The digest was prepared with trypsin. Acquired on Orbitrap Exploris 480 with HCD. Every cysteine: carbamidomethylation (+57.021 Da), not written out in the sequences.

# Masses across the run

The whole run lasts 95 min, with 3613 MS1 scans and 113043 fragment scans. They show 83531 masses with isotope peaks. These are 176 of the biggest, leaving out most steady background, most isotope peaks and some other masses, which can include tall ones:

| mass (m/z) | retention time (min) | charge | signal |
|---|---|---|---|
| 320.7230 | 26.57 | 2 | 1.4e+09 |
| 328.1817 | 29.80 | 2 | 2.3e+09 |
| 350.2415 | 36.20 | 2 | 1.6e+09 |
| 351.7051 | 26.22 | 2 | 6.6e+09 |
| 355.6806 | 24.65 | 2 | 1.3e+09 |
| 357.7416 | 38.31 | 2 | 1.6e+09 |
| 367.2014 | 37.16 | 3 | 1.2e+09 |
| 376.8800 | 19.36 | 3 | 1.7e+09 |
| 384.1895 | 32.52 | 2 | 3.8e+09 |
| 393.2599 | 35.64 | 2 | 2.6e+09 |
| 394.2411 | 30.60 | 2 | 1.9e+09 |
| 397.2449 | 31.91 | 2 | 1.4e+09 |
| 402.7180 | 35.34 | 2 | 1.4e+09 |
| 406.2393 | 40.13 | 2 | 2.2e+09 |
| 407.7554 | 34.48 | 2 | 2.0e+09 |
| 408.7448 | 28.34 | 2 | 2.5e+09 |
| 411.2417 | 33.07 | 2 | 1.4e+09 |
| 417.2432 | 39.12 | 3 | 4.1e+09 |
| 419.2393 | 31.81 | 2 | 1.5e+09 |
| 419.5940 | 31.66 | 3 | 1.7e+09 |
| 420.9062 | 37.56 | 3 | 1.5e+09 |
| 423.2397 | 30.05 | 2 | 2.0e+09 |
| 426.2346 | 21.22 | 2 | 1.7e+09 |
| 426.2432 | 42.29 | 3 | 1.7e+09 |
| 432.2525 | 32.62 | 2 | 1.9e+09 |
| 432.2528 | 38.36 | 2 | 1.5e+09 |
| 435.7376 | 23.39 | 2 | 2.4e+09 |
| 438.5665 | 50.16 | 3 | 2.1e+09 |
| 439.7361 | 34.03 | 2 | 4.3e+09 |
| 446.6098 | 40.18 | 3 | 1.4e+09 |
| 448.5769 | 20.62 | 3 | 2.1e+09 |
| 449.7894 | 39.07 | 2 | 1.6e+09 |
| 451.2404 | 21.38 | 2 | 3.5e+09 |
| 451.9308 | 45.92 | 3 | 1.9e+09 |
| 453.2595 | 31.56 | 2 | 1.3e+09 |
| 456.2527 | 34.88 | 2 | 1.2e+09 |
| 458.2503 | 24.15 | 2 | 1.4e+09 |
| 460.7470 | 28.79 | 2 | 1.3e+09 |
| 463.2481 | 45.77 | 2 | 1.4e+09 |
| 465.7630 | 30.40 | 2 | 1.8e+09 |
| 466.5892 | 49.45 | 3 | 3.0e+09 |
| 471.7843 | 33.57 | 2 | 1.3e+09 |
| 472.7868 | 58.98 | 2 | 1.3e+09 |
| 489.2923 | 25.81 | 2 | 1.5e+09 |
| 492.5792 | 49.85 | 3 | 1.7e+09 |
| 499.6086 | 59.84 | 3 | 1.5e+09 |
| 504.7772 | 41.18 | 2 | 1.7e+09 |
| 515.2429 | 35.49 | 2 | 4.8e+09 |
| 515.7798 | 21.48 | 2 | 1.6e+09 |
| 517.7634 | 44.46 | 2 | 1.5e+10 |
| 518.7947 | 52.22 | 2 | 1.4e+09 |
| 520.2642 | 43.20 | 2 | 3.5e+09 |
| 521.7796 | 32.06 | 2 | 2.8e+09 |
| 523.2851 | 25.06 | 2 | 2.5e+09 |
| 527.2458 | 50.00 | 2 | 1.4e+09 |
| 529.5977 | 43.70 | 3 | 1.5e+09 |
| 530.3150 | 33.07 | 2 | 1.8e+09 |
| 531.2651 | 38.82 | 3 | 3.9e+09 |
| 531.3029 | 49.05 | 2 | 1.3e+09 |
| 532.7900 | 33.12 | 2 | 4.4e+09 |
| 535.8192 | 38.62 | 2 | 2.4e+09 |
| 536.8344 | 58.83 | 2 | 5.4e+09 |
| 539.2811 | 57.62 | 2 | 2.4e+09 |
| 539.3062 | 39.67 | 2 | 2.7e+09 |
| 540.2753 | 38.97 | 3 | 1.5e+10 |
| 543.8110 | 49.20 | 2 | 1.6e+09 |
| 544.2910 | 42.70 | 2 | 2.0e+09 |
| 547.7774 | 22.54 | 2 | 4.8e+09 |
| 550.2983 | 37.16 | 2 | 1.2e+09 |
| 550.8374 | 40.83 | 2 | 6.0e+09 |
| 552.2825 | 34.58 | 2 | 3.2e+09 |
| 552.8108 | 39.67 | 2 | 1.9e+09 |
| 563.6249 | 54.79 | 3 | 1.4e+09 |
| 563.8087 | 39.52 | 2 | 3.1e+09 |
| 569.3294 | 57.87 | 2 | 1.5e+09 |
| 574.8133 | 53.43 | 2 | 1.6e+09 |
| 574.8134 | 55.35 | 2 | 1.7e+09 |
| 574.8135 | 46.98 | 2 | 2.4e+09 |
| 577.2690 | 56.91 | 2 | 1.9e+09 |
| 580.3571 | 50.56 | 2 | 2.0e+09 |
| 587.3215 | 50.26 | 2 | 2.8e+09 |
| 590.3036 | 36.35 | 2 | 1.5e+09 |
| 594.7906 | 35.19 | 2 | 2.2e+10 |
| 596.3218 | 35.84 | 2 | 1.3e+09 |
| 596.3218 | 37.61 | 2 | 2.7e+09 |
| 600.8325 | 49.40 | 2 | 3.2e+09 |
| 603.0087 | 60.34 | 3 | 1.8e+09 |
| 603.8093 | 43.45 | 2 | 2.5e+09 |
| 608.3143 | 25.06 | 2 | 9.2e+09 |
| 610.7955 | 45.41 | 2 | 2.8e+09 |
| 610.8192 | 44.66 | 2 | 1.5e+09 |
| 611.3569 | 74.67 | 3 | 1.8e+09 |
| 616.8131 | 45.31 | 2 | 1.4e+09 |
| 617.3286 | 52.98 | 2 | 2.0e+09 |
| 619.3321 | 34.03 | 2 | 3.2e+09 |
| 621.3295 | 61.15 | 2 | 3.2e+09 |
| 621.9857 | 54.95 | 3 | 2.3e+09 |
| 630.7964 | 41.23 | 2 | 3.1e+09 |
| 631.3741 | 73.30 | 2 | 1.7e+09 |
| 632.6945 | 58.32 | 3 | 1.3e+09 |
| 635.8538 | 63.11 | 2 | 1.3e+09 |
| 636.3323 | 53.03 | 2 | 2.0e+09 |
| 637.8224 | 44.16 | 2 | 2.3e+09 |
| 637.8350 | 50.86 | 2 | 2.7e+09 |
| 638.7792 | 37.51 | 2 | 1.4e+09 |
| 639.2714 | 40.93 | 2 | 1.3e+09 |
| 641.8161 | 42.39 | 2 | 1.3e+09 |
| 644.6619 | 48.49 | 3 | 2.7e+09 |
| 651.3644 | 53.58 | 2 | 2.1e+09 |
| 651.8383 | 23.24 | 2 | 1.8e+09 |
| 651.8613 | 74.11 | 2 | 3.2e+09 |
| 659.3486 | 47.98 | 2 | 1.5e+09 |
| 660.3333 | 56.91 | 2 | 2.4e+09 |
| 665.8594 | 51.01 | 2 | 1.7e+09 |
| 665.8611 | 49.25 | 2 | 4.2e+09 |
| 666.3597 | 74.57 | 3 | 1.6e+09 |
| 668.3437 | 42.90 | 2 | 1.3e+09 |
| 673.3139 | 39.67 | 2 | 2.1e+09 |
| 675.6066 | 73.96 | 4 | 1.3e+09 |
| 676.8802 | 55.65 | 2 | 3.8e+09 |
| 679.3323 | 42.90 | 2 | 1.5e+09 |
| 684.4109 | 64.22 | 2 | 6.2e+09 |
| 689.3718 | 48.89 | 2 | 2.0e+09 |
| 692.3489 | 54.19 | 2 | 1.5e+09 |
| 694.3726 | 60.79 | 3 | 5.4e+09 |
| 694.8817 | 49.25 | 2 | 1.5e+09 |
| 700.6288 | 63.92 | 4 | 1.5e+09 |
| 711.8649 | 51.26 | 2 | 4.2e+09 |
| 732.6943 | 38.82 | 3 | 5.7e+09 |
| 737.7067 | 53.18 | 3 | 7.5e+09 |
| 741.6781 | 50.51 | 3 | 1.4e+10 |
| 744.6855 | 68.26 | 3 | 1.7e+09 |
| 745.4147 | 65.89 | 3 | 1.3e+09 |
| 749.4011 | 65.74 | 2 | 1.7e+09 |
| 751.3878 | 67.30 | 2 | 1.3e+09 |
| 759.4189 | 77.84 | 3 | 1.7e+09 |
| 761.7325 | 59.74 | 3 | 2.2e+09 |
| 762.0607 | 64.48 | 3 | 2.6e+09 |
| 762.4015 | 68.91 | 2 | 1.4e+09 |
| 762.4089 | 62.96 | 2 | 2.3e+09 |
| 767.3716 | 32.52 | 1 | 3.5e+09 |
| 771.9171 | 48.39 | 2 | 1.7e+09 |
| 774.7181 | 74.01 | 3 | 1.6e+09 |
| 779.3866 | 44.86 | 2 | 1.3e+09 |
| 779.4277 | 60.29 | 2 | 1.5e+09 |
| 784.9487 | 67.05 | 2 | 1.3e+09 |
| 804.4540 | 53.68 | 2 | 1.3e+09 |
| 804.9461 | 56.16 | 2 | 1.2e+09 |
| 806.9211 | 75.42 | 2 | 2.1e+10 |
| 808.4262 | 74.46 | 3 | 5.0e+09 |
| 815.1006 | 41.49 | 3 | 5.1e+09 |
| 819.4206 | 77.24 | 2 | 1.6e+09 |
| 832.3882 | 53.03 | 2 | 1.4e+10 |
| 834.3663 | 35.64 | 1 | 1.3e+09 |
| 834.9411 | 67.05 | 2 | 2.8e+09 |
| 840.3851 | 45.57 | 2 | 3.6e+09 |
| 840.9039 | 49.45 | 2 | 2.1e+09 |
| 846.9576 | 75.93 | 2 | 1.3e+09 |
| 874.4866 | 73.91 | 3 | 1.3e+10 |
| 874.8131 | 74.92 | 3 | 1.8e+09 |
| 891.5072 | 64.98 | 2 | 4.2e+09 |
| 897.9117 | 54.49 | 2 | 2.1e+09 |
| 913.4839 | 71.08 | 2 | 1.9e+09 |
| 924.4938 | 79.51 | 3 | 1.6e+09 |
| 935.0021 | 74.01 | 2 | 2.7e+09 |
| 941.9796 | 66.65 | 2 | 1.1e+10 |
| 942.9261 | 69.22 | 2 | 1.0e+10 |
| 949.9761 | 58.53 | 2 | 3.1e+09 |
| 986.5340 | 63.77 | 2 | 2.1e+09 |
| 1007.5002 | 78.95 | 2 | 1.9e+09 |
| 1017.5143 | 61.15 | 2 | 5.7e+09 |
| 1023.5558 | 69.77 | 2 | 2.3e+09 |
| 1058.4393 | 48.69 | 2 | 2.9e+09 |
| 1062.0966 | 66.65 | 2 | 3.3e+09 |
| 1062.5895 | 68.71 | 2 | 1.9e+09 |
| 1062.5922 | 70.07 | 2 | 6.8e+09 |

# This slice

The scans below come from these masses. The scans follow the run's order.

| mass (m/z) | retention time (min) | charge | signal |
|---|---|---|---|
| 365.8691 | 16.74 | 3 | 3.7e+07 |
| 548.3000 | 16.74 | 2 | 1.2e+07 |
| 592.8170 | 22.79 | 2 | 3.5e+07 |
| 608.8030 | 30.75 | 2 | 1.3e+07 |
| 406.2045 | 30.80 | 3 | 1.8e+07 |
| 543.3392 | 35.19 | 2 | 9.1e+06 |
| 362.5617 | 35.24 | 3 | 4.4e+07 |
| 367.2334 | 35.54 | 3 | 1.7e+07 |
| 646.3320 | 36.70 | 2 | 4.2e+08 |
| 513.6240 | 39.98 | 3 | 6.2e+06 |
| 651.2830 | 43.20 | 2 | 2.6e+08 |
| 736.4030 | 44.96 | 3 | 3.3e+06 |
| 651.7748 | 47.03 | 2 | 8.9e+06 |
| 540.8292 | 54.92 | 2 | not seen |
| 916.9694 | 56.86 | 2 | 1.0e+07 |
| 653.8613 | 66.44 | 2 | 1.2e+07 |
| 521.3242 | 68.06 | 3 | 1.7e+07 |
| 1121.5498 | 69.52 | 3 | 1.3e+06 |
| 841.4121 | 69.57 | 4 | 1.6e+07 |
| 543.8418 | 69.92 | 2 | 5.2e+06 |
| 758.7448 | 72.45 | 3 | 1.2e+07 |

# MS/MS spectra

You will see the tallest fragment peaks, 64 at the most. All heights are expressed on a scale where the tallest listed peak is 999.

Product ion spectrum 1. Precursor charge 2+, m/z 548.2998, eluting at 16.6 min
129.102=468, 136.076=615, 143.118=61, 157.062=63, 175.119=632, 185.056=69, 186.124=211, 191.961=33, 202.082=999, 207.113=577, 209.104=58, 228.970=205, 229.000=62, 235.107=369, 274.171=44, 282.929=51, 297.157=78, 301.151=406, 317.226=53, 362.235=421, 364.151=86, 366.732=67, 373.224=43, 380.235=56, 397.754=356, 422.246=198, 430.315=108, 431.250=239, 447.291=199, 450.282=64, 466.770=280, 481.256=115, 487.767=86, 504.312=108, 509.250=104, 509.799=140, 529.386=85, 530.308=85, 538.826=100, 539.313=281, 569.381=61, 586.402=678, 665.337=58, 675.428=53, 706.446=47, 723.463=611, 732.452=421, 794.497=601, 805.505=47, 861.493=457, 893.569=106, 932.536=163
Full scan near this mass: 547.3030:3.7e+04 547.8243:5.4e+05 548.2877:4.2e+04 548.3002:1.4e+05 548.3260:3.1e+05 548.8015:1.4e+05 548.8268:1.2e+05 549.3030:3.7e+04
Ranked matches: {"YAEGKPFKR": "near certain"}
Peak annotations:
y1 175.119
y3 450.282
y4++ 274.171
y5 675.428
y6 732.452
y6++ 366.732
y7 861.493
y7++ 431.250
y8 932.536
y8++ 466.770
b2 235.107
b3 364.151
y4-NH3 530.308
y7-H2O++ 422.246
a2 207.113
internal KPF 373.224
imm. Y 136.076

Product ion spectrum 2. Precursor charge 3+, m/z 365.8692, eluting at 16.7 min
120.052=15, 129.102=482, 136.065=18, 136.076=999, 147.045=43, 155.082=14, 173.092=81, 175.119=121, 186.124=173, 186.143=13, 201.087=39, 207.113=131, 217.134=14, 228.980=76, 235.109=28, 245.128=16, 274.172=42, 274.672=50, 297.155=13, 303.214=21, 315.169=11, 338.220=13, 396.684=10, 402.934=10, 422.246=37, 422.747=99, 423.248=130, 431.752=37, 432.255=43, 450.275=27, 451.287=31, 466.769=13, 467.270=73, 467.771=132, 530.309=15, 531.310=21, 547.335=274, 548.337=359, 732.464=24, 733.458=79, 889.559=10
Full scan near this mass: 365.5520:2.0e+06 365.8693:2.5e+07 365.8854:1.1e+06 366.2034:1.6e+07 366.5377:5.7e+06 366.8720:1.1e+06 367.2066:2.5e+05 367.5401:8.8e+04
The same neutral mass as scan 1, in a different charge state and at about the same time. Shared peaks include that scan's b2, y1, y3, y4++, y6 and y8++.
Ranked matches: {"YAEGKPFKR": "near certain"}
Peak annotations:
y1 175.119
y2 303.214
y3 450.275
y4 547.335
y4++ 274.172
y5++ 338.220
y6 732.464
y8++ 466.769
b2 235.109
y3-NH3++ 217.134
y4-NH3 530.309
y7-H2O++ 422.246
a2 207.113
internal AE-CO 173.092
internal GK 186.124
internal AE 201.087
internal PF 245.128
internal EGK-H2O 297.155
internal EGK 315.169
imm. Y 136.076

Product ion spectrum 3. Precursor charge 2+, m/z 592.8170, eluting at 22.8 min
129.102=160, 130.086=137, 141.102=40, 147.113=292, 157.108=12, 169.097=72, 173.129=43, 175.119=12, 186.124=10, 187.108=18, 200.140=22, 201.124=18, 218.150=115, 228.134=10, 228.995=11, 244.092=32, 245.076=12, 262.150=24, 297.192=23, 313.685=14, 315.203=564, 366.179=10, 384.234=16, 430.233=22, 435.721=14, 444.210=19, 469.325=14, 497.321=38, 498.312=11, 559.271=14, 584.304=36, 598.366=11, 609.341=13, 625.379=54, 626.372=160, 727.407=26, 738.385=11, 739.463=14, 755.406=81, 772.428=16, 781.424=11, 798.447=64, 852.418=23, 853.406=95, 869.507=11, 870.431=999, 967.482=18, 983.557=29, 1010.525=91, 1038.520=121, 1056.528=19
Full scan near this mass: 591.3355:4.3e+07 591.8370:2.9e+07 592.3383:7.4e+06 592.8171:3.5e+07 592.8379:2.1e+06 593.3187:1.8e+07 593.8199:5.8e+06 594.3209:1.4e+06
Ranked matches: {"RINIEEDPAK": "near certain"}
Peak annotations:
y1 147.113
y2 218.150
y3 315.203
y4 430.233
y5 559.271
b3 384.234
b4 497.321
b5 626.372
b5++ 313.685
b6 755.406
b7 870.431
b7++ 435.721
b8 967.482
b9 1038.520
y1-H2O 129.102
y1-NH3 130.086
y2-H2O 200.140
y2-NH3 201.124
y3-H2O 297.192
y9-H2O 1010.525
b5-NH3 609.341
b6-NH3 738.385
b7-H2O 852.418
b7-NH3 853.406
a4 469.325
a5 598.366
a6 727.407
prec-NH3++ 584.304
internal PA-CO 141.102
internal PA 169.097
internal IN 228.134
internal ED 245.076

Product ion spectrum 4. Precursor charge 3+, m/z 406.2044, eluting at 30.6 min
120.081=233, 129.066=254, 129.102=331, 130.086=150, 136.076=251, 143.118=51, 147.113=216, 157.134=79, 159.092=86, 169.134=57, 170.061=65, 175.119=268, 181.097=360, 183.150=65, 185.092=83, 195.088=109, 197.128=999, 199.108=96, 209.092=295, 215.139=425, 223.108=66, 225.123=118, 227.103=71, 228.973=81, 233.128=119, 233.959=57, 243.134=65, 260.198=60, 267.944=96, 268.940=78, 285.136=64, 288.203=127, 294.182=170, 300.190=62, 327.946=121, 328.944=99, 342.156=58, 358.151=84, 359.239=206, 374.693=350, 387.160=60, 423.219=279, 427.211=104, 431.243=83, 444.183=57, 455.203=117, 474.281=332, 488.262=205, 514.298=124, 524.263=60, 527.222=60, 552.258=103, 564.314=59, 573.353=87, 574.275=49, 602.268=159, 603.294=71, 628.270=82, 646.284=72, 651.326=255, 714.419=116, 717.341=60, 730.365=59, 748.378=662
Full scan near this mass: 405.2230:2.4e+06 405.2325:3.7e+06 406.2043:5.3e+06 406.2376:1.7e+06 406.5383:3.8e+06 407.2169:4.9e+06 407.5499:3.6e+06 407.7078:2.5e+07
Ranked matches: {"EIEPPYGHFK": "near certain"}
Peak annotations:
y1 147.113
y2 294.182
y3 431.243
y4 488.262
y5 651.326
y6 748.378
y6++ 374.693
y7++ 423.219
b2 243.134
y1-H2O 129.102
y1-NH3 130.086
b2-H2O 225.123
a2 215.139
internal GHF 342.156
internal YGH 358.151
internal PYGH 455.203
internal PPYGH 552.258
imm. F 120.081
imm. Y 136.076

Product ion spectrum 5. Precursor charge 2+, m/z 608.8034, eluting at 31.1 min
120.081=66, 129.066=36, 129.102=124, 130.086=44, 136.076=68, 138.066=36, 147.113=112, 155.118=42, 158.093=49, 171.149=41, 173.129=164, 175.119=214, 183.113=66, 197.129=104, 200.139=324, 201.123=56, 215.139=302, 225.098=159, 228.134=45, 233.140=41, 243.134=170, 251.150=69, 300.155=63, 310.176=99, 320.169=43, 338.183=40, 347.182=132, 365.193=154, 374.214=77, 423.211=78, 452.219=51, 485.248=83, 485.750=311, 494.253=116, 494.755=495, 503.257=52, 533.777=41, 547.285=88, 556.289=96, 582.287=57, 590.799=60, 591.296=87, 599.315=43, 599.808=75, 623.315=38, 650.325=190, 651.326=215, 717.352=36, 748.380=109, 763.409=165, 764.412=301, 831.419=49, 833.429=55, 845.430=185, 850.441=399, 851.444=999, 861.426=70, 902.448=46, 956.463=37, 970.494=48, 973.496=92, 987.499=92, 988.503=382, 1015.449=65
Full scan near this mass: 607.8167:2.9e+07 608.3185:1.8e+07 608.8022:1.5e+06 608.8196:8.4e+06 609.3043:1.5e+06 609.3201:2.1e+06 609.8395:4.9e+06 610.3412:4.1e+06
The same neutral mass as scan 4, at another charge and at about the same time. Recurring here: that scan's b2, y1, y5 and y6.
Ranked matches: {"EIEPPYGHFK": "near certain"}
Peak annotations:
y1 147.113
y5 651.326
y6 748.380
y7 845.430
b2 243.134
y1-H2O 129.102
y1-NH3 130.086
y8-H2O 956.463
a2 215.139
imm. F 120.081
imm. Y 136.076

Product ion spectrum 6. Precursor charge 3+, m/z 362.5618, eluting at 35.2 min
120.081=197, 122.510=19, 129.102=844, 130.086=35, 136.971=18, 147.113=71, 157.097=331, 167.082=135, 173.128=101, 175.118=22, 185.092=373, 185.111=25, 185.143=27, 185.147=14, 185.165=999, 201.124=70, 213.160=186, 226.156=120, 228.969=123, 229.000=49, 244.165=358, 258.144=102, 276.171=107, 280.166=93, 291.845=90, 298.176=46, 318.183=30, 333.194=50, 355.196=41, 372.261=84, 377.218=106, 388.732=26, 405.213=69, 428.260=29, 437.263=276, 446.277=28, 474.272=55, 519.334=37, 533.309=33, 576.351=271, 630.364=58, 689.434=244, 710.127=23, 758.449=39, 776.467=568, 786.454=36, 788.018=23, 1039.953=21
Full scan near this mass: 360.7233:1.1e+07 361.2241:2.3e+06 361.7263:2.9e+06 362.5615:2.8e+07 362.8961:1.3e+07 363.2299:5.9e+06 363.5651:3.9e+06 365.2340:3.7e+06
Ranked matches: {"VLPSLGFKPK": "near certain"}
Peak annotations:
y1 147.113
y2 244.165
y3 372.261
y4 519.334
y5 576.351
y6 689.434
y7 776.467
y8++ 437.263
y8+++ 291.845
b2 213.160
y1-H2O 129.102
y1-NH3 130.086
y2-H2O 226.156
y5-NH3++ 280.166
y7-H2O 758.449
y8-H2O++ 428.260
a2 185.165
internal PS-CO 157.097
internal PS-H2O 167.082
internal SL-CO 173.128
internal PS 185.092
internal SL 201.124
internal SLG 258.144
internal FK 276.171
internal LPS 298.176
internal LGF 318.183
internal GFK 333.194
internal PSLG 355.196
internal SLGF 405.213
internal LGFK 446.277
internal PSLGFK 630.364
imm. F 120.081

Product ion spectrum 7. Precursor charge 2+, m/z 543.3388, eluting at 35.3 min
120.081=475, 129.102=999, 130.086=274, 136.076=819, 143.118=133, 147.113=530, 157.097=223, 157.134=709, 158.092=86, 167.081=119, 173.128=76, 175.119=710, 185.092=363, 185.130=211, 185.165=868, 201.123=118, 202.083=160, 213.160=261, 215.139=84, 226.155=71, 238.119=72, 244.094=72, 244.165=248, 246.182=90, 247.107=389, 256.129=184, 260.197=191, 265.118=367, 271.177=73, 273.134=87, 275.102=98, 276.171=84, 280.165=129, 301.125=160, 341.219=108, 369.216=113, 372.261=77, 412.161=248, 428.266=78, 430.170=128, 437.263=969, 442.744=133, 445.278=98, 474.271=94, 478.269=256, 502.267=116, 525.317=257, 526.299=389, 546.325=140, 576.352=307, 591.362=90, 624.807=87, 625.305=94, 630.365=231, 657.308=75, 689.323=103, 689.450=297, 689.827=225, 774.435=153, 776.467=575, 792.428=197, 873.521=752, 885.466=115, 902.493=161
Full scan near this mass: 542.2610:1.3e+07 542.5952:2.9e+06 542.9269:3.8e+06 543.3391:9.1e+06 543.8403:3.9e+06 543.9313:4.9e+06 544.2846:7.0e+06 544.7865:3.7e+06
The same neutral mass as scan 6, at another charge and at about the same time. Shared peaks include that scan's b2, y1, y2, y3, y5, y7 and y8++.
Ranked matches: {"VLPSLGFKPK": "near certain"}
Peak annotations:
y1 147.113
y2 244.165
y3 372.261
y5 576.352
y7 776.467
y8 873.521
y8++ 437.263
b2 213.160
y1-H2O 129.102
y1-NH3 130.086
y2-H2O 226.155
y5-NH3++ 280.165
a2 185.165
internal PSLGF 502.267
internal PSLGFK 630.365
imm. F 120.081

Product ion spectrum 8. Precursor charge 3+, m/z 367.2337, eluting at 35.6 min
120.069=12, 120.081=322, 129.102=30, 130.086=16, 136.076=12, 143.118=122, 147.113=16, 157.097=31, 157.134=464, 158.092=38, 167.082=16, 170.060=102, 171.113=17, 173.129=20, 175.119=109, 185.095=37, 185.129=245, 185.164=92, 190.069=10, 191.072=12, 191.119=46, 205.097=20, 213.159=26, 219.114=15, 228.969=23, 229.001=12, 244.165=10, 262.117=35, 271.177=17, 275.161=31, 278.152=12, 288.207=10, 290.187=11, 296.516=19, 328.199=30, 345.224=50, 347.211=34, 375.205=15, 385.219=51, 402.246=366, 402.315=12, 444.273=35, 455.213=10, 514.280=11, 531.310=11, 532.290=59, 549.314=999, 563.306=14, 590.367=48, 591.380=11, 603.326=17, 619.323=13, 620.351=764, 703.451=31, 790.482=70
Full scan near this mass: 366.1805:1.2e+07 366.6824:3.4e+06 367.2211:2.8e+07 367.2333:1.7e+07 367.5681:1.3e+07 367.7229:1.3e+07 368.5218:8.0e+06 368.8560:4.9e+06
Relative to scan 6, the neutral mass is about 14.02 Da heavier. The peaks in common include that scan's b2, y1 and y2. Moved by the same mass, divided by the ion's charge: scan 6's y5 to 590.367, y6 to 703.451, y7 to 790.482, y8++ to 444.273, y8+++ to 296.516.
Ranked matches: {"VLPSLGFK(+14.02)PK": "likely"}
Peak annotations:
y1 147.113
y2 244.165
y5 590.367
y6 703.451
y7 790.482
y8++ 444.273
y8+++ 296.516
b2 213.159
y1-H2O 129.102
y1-NH3 130.086
y3-NH3++ 185.129
a2 185.164
imm. F 120.081

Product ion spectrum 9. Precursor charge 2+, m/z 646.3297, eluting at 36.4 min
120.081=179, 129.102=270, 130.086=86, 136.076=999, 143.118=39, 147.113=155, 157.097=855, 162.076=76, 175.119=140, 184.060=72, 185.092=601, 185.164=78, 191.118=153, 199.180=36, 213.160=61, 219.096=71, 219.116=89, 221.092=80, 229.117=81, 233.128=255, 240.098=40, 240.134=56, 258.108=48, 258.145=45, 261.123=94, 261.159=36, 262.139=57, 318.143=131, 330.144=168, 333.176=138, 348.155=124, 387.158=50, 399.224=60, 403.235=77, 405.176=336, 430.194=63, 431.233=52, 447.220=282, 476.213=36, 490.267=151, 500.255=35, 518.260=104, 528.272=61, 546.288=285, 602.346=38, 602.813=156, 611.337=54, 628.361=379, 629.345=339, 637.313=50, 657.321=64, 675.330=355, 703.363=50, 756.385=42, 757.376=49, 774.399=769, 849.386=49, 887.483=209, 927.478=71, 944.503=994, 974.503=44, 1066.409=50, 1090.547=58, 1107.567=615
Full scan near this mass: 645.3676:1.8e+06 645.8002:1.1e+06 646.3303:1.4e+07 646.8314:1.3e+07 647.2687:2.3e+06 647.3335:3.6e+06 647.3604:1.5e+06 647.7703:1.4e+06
Ranked matches: {"SPYGIVEVNGEK": "near certain"}
Peak annotations:
y1 147.113
y3 333.176
y4 447.220
y5 546.288
y6 675.330
y7 774.399
y8 887.483
y9 944.503
y10 1107.567
y11++ 602.813
b2 185.092
b3 348.155
b4 405.176
b5 518.260
y1-H2O 129.102
y1-NH3 130.086
y2-H2O 258.145
y4-NH3 430.194
y5-H2O 528.272
y6-H2O 657.321
y7-H2O 756.385
y7-NH3 757.376
y9-NH3 927.478
y10-NH3 1090.547
b3-H2O 330.144
b5-H2O 500.255
a2 157.097
a5 490.267
internal IV-CO 185.164
internal IV 213.160
internal YG 221.092
internal VE 229.117
internal PY-CO 233.128
internal PY 261.123
internal PYG 318.143
internal GIVE 399.224
imm. Y 136.076

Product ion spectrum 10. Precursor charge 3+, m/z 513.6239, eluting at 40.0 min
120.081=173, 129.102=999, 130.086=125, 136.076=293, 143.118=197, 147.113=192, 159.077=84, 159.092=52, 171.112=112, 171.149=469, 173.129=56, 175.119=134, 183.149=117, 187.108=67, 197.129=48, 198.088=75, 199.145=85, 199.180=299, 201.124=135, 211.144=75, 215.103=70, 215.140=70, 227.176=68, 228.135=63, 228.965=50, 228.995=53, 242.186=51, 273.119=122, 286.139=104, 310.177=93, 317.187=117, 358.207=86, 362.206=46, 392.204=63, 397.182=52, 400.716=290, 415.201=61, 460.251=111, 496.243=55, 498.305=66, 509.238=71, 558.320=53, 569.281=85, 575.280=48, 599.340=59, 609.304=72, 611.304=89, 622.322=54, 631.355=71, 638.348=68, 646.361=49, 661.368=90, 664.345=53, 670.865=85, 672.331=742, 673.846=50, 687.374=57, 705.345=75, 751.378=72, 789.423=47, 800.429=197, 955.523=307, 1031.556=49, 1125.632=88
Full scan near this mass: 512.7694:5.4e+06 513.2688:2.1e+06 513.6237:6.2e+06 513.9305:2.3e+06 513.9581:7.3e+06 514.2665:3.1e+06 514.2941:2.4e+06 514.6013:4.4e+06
Ranked matches: {"VVGSAGIGFIK(+14.02)GEYK": "very likely"}
Peak annotations:
y1 147.113
y2 310.177
y4 496.243
y5 638.348
y8 955.523
y10 1125.632
y13++ 670.865
b2 199.145
y1-H2O 129.102
y1-NH3 130.086
a2 171.149
internal GIG 228.135
internal GSAG 273.119
imm. F 120.081
imm. Y 136.076

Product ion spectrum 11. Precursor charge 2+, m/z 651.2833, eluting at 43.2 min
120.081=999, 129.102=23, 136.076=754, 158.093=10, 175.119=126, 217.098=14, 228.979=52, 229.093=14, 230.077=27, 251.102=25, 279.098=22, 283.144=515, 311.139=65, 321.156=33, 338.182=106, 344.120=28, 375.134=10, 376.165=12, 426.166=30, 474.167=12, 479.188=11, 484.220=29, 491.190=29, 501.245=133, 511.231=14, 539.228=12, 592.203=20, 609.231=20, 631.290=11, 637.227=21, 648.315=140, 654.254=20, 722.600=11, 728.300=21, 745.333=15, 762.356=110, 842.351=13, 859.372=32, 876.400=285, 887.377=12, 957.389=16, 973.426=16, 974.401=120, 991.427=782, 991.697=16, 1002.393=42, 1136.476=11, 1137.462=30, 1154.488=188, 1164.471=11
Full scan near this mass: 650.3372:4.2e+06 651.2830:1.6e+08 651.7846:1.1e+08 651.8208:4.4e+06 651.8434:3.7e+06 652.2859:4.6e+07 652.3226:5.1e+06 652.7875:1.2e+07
Ranked matches: {"FYDNNFYYR": "near certain"}
Peak annotations:
y1 175.119
y2 338.182
y3 501.245
y4 648.315
y5 762.356
y6 876.400
y7 991.427
y8 1154.488
b2 311.139
b3 426.166
b5 654.254
y1-NH3 158.093
y2-NH3 321.156
y3-NH3 484.220
y4-NH3 631.290
y5-NH3 745.333
y6-NH3 859.372
y7-NH3 974.401
y8-H2O 1136.476
y8-NH3 1137.462
b5-NH3 637.227
a2 283.144
internal NN 229.093
internal DN 230.077
internal YD-CO 251.102
internal YD 279.098
internal DNN 344.120
internal NNF 376.165
internal DNNF 491.190
internal NNFY 539.228
imm. F 120.081
imm. Y 136.076

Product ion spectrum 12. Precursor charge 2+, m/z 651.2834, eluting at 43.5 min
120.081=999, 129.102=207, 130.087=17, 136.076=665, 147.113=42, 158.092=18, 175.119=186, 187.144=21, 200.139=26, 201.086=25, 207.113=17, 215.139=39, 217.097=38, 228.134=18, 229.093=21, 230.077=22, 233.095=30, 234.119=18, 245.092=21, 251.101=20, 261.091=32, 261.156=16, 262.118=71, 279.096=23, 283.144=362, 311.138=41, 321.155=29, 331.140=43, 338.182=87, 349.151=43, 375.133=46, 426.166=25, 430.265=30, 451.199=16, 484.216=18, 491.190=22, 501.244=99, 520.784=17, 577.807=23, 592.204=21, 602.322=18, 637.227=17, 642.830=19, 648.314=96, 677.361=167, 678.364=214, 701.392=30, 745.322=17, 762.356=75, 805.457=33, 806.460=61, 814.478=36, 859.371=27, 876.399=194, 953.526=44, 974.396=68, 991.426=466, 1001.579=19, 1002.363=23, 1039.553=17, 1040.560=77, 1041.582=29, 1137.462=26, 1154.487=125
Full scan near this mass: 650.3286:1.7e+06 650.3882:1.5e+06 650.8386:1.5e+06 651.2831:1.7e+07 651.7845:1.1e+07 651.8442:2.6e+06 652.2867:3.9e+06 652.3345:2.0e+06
The same precursor as scan 11 and at about the same time. Recurring here: that scan's y1, y2, y3, y4, y5, y6, y7 and y8.
Ranked matches: {"FYDNNFYYR": "near certain"}
Peak annotations:
y1 175.119
y2 338.182
y3 501.244
y4 648.314
y5 762.356
y6 876.399
y7 991.426
y8 1154.487
b2 311.138
b3 426.166
y1-NH3 158.092
y2-NH3 321.155
y3-NH3 484.216
y6-NH3 859.371
y7-NH3 974.396
y8-NH3 1137.462
b5-NH3 637.227
a2 283.144
internal NN 229.093
internal DN 230.077
internal YD-CO 251.101
internal NF 262.118
internal YD 279.096
internal DNNF 491.190
imm. F 120.081
imm. Y 136.076

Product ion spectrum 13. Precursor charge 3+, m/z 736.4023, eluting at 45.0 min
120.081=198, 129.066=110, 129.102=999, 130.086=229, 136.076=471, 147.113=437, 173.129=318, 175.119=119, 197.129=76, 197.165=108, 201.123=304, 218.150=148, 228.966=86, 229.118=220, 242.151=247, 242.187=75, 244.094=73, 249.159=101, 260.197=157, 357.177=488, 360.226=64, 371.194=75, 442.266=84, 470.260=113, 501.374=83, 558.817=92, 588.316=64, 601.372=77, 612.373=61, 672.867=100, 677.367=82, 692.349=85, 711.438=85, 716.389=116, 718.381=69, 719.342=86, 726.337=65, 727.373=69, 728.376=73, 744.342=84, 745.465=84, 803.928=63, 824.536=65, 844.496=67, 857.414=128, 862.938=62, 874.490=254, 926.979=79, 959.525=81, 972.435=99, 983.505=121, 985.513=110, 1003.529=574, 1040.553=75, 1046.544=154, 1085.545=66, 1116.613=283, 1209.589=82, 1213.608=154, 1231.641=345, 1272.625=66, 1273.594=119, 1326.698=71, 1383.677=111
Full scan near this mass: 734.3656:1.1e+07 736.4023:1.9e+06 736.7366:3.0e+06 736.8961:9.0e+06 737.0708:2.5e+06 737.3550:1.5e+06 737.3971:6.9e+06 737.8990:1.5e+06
Ranked matches: {"KLLQEVISSYSDKDIQAAAK": "near certain"}
Peak annotations:
y1 147.113
y2 218.150
y4 360.226
y6 601.372
y7 716.389
y8 844.496
y9 959.525
y10 1046.544
y11 1209.589
y13 1383.677
y13++ 692.349
y16++ 862.938
y17++ 926.979
y18++ 983.505
b2 242.187
b5 612.373
b6 711.438
b7 824.536
b14++ 803.928
y1-H2O 129.102
y1-NH3 130.086
y2-NH3 201.123
b11-NH3 1231.641
internal QEV 357.177
internal LQE 371.194
internal LQEV 470.260
imm. Y 136.076

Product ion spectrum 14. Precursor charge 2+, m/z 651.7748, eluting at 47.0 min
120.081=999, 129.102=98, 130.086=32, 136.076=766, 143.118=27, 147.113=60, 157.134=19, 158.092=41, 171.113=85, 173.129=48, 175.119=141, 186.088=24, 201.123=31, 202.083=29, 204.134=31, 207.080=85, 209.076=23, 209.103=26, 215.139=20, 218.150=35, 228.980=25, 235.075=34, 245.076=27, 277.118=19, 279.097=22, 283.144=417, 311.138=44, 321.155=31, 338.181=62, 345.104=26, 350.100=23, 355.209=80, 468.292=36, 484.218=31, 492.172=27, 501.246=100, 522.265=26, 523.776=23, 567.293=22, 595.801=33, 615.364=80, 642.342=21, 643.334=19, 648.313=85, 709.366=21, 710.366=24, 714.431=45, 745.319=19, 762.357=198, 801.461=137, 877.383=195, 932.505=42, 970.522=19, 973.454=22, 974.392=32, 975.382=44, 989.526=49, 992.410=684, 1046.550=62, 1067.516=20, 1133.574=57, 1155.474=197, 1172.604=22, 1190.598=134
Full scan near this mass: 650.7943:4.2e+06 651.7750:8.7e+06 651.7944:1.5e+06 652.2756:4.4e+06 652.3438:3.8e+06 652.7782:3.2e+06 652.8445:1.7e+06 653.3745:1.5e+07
Relative to scan 12, this peptide measures about 0.98 Da heavier. The peaks in common include scan 12's b2, y1, y2, y3, y4 and y5. Shifted by that mass: scan 12's y6 to 877.383, y7 to 992.410, y8 to 1155.474.
Ranked matches: {"FYDN(+0.98)NFYYR": "near certain"}
Peak annotations:
y1 175.119
y2 338.181
y3 501.246
y4 648.313
y5 762.357
y6 877.383
y7 992.410
y8 1155.474
b2 311.138
y1-NH3 158.092
y2-NH3 321.155
y3-NH3 484.218
y7-H2O 974.392
y7-NH3 975.382
a2 283.144
internal YD 279.097
internal DN(+0.98)N 345.104
internal DN(+0.98)NF 492.172
imm. F 120.081
imm. Y 136.076

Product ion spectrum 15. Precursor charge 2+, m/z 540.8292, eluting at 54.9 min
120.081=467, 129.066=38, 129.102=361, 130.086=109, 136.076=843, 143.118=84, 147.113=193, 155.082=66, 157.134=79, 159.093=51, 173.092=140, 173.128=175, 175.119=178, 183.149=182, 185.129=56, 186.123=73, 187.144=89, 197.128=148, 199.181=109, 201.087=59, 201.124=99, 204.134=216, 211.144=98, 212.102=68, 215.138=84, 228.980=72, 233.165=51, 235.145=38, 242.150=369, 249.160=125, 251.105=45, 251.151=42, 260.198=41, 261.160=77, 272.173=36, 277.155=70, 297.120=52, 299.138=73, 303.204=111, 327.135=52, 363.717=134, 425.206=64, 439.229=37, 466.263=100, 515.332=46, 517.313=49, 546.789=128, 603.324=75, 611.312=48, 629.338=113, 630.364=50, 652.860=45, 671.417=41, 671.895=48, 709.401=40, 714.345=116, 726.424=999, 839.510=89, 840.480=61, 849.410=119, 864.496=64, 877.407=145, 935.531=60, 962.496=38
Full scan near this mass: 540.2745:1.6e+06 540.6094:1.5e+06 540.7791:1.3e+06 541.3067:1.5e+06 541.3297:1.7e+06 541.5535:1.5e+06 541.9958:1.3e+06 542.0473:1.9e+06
Ranked matches: {"GALLPNLNLR": "near certain"}
Peak annotations:
y1 175.119
y4 515.332
y6 726.424
y6++ 363.717
y7 839.510
b2 129.066
b3 242.150
y6-NH3 709.401
internal PNLN 439.229

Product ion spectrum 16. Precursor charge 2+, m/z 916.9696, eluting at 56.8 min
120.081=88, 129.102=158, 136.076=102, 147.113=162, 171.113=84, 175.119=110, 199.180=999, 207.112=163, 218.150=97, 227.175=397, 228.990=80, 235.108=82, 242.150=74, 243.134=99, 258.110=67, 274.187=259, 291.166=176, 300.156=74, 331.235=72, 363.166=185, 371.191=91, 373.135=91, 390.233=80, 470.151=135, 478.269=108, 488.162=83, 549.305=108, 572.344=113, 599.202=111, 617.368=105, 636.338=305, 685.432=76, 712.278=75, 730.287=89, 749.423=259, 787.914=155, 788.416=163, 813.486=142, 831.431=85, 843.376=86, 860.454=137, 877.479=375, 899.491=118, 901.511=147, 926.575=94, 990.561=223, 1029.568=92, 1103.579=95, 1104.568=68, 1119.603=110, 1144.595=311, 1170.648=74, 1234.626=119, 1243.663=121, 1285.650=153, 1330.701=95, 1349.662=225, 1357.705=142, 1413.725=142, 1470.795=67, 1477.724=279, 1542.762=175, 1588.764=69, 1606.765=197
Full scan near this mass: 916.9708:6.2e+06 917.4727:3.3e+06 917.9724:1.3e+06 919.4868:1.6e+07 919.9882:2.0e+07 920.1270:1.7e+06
Ranked matches: {"IIEGADDEIQLSAM(+15.99)LAK": "near certain"}
Peak annotations:
y1 147.113
y2 218.150
y3 331.235
y4 478.269
y5 549.305
y6 636.338
y7 749.423
y8 877.479
y9 990.561
y10 1119.603
y11 1234.626
y12 1349.662
y14 1477.724
y15 1606.765
b2 227.175
b8 843.376
y1-H2O 129.102
y6-CH4SO 572.344
y8-CH4SO 813.486
y8-NH3 860.454
y14-CH4SO 1413.725
y15-CH4SO 1542.762
y15-H2O 1588.764
a2 199.180
internal IQ 242.150
internal IE 243.134
internal EGA 258.110
internal IEG 300.156
internal EIQ 371.191
internal EGAD 373.135

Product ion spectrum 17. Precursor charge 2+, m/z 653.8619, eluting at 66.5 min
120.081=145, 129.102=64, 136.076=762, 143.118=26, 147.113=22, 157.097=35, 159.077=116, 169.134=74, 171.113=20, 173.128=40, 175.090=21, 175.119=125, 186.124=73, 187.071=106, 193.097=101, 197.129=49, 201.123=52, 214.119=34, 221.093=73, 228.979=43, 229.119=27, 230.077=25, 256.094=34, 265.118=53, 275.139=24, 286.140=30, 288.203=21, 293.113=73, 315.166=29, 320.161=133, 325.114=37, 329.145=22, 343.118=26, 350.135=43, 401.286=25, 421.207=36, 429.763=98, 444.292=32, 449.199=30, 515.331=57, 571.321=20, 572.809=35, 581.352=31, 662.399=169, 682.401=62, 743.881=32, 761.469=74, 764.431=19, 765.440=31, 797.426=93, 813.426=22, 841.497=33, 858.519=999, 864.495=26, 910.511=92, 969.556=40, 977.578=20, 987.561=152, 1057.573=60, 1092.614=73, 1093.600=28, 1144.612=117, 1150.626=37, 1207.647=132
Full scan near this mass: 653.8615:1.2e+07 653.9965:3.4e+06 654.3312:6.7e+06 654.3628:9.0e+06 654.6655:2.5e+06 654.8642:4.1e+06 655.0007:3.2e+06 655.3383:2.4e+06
Ranked matches: {"VGYEPVFNLLR": "near certain"}
Peak annotations:
y1 175.119
y2 288.203
y3 401.286
y4 515.331
y5 662.399
y6 761.469
y7 858.519
y7++ 429.763
y8 987.561
y9 1150.626
y10 1207.647
b2 157.097
b3 320.161
b4 449.199
y7-NH3 841.497
y8-H2O 969.556
a2 129.102
a4 421.207
internal PV-CO 169.134
internal GY-CO 193.097
internal PV 197.129
internal GY 221.093
internal YE-CO 265.118
internal YE 293.113
internal GYE 350.135
internal PVFNL 571.321
imm. F 120.081
imm. Y 136.076
Probably mixed in: DASSLGDGLSFLDTHAVVR, 3+, precursor 654.00. Ions: b2 187.071, y4 444.292, y5 581.352, y6 682.401, y7 797.426, y8 910.511, y9 1057.573, y10 1144.612

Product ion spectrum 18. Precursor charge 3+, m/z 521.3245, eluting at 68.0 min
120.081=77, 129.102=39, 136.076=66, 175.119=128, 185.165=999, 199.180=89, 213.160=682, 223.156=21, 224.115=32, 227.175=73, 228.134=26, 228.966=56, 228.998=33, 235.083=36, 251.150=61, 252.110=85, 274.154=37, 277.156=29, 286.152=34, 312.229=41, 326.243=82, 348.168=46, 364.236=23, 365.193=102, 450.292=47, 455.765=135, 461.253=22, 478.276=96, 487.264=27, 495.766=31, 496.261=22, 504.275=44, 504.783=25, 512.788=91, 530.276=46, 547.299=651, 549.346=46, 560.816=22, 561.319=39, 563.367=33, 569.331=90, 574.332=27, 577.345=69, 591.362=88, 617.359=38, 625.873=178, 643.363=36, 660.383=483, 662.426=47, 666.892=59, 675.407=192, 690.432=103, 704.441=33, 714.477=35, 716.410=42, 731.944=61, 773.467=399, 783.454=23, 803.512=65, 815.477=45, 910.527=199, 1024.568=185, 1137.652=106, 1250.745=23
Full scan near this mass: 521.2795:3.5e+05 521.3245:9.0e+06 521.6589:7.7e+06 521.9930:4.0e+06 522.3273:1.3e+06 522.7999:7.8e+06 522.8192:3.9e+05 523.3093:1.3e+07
Ranked matches: {"VLVLLNHLLPFQR": "near certain"}
Peak annotations:
y1 175.119
y4 547.299
y4++ 274.154
y5 660.383
y6 773.467
y7 910.527
y7++ 455.765
y8 1024.568
y8++ 512.788
y9 1137.652
y9++ 569.331
y10 1250.745
y10++ 625.873
y11++ 675.407
y12++ 731.944
b2 213.160
b3 312.229
y2-NH3 286.152
y4-NH3 530.276
y8-NH3++ 504.275
y9-NH3++ 560.816
y10-NH3++ 617.359
y11-NH3++ 666.892
a2 185.165
internal LL-CO 199.180
internal HL-CO 223.156
internal NH-CO 224.115
internal LL 227.175
internal LN 228.134
internal HL 251.150
internal NH 252.110
internal LVL 326.243
internal HLL 364.236
internal LNH 365.193
internal LLNH 478.276
imm. F 120.081

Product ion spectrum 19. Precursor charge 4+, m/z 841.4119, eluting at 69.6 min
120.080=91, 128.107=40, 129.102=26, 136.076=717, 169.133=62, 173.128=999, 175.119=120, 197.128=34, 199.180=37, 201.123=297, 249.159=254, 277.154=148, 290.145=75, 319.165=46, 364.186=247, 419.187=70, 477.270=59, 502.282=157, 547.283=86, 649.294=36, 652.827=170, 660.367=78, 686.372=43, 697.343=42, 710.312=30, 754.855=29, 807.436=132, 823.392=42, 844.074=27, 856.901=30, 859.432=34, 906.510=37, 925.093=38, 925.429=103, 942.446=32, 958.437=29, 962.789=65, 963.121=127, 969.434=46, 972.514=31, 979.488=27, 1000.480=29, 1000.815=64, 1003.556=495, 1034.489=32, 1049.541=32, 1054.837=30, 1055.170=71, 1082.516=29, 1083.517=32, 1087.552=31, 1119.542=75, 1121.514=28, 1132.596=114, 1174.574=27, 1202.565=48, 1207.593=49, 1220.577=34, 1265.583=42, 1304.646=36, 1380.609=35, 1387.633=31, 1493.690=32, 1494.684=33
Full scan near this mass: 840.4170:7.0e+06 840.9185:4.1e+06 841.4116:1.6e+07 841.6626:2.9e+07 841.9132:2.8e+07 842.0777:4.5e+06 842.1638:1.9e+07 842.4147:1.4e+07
Ranked matches: no confident match

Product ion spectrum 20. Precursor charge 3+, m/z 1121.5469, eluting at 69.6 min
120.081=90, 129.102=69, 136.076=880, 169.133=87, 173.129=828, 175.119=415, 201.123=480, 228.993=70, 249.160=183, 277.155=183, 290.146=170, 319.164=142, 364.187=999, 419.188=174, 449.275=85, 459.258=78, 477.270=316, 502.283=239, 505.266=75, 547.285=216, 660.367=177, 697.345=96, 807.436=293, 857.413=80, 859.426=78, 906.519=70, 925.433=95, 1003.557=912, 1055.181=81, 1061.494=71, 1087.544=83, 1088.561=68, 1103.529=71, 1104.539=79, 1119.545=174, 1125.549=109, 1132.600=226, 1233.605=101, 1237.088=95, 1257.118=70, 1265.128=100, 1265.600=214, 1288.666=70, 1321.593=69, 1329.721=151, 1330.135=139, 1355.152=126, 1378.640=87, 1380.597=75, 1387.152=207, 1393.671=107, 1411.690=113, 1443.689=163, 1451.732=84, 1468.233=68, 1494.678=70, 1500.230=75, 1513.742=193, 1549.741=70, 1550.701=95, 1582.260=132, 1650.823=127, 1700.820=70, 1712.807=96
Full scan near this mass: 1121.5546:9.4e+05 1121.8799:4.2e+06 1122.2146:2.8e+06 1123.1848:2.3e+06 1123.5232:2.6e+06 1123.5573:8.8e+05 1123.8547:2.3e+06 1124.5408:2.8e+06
Ranked matches: {"SIYLVDEAPHPLLSDGFDNM(+15.99)EPVFLK(+27.99)EDK": "long shot", "SIYLVDEAPHPLLSDGFDNM(+15.99)EPVFLKEDK(+27.99)": "long shot"}
Same sequence; the site is what is uncertain.
Peak annotations for the first candidate:
y4 547.285
y5 660.367
y6 807.436
y8 1003.557
y8++ 502.283
y9 1132.600
y11 1393.671
y11++ 697.345
y14 1712.807
y19++ 1119.545
y25++ 1443.689
y26++ 1500.230
b2 201.123
b3 364.187
b4 477.270
b10 1125.549
b15 1650.823
y1-H2O 129.102
y19-CH4SO++ 1087.544
y25-CH4SO++ 1411.690
y26-CH4SO++ 1468.233
b4-H2O 459.258
a2 173.129
internal IY-CO 249.160
internal IY 277.155
imm. F 120.081
imm. Y 136.076

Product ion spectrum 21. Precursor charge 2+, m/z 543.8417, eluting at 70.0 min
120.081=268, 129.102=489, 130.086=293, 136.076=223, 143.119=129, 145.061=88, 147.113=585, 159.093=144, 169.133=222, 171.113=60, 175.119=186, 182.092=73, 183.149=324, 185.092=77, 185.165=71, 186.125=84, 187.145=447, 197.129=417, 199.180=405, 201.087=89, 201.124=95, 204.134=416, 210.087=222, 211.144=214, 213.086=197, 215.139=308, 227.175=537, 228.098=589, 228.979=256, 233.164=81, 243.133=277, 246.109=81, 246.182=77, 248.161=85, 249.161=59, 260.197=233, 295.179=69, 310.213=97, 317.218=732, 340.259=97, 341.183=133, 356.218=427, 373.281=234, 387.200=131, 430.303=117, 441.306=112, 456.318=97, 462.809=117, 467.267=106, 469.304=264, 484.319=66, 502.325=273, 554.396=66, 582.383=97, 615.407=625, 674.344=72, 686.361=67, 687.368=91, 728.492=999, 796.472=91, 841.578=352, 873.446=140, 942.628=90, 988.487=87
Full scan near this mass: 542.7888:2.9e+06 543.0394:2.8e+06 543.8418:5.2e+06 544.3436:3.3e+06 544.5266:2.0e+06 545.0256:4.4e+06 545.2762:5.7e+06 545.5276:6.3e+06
Ranked matches: {"GSTLLLELLK": "near certain"}
Peak annotations:
y1 147.113
y2 260.197
y3 373.281
y4 502.325
y5 615.407
y6 728.492
y7 841.578
y8 942.628
b2 145.061
b3 246.109
y1-H2O 129.102
y1-NH3 130.086
y8-H2O++ 462.809
b3-H2O 228.098
b4-H2O 341.183
internal LLL 340.259
internal LLE 356.218
internal TLLL 441.306
internal LLLE 469.304

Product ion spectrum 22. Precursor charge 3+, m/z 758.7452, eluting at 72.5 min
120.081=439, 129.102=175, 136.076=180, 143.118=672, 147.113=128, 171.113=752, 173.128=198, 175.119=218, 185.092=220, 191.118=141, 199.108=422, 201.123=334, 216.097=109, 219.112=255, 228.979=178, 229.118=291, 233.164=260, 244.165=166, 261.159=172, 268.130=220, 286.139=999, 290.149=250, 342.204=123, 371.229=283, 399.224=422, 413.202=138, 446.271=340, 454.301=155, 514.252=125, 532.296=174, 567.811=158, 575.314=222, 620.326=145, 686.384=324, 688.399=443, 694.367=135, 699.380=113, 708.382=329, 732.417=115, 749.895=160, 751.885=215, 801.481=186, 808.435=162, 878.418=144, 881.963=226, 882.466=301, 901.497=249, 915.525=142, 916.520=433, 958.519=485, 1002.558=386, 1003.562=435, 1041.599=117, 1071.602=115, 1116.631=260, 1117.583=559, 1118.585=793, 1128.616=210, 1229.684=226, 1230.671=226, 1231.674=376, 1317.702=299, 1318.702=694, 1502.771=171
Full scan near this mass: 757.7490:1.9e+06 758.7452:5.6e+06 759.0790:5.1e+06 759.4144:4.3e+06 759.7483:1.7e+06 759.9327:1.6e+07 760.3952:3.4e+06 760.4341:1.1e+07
Ranked matches: {"GIDLIFLN(+0.98)GTTGLGPALSKEEK": "near certain"}
Peak annotations:
y1 147.113
y5 620.326
y8 901.497
y9 958.519
y10 1071.602
y11 1128.616
y12 1229.684
y14++ 694.367
y15 1502.771
y15++ 751.885
y16++ 808.435
y17++ 881.963
b2 171.113
b3 286.139
b4 399.224
y1-H2O 129.102
b3-H2O 268.130
a2 143.118
a4 371.229
internal IDL 342.204
imm. F 120.081
y17++ isotope 882.466

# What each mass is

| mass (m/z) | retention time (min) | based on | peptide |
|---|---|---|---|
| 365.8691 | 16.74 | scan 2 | YAEGKPFKR |
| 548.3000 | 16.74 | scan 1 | YAEGKPFKR |
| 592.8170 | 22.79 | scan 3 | RINIEEDPAK |
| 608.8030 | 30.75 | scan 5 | EIEPPYGHFK |
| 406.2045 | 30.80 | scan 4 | EIEPPYGHFK |
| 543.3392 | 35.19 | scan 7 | VLPSLGFKPK |
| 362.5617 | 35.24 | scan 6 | VLPSLGFKPK |
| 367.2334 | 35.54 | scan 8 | VLPSLGFK(+14.02)PK (uncertain) |
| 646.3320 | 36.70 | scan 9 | SPYGIVEVNGEK |
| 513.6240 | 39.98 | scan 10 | VVGSAGIGFIK(+14.02)GEYK |
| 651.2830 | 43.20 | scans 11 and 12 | FYDNNFYYR |
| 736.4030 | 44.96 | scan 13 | KLLQEVISSYSDKDIQAAAK |
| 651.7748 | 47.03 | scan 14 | FYDN(+0.98)NFYYR |
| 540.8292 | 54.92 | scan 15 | GALLPNLNLR |
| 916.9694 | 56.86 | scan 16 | IIEGADDEIQLSAM(+15.99)LAK |
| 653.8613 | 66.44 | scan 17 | VGYEPVFNLLR |
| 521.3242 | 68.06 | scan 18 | VLVLLNHLLPFQR |
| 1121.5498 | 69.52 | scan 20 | SIYLVDEAPHPLLSDGFDNM(+15.99)EPVFLK(+27.99)EDK (only a guess) |
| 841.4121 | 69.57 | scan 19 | unknown |
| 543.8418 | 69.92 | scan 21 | GSTLLLELLK |
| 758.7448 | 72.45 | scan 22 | GIDLIFLN(+0.98)GTTGLGPALSKEEK |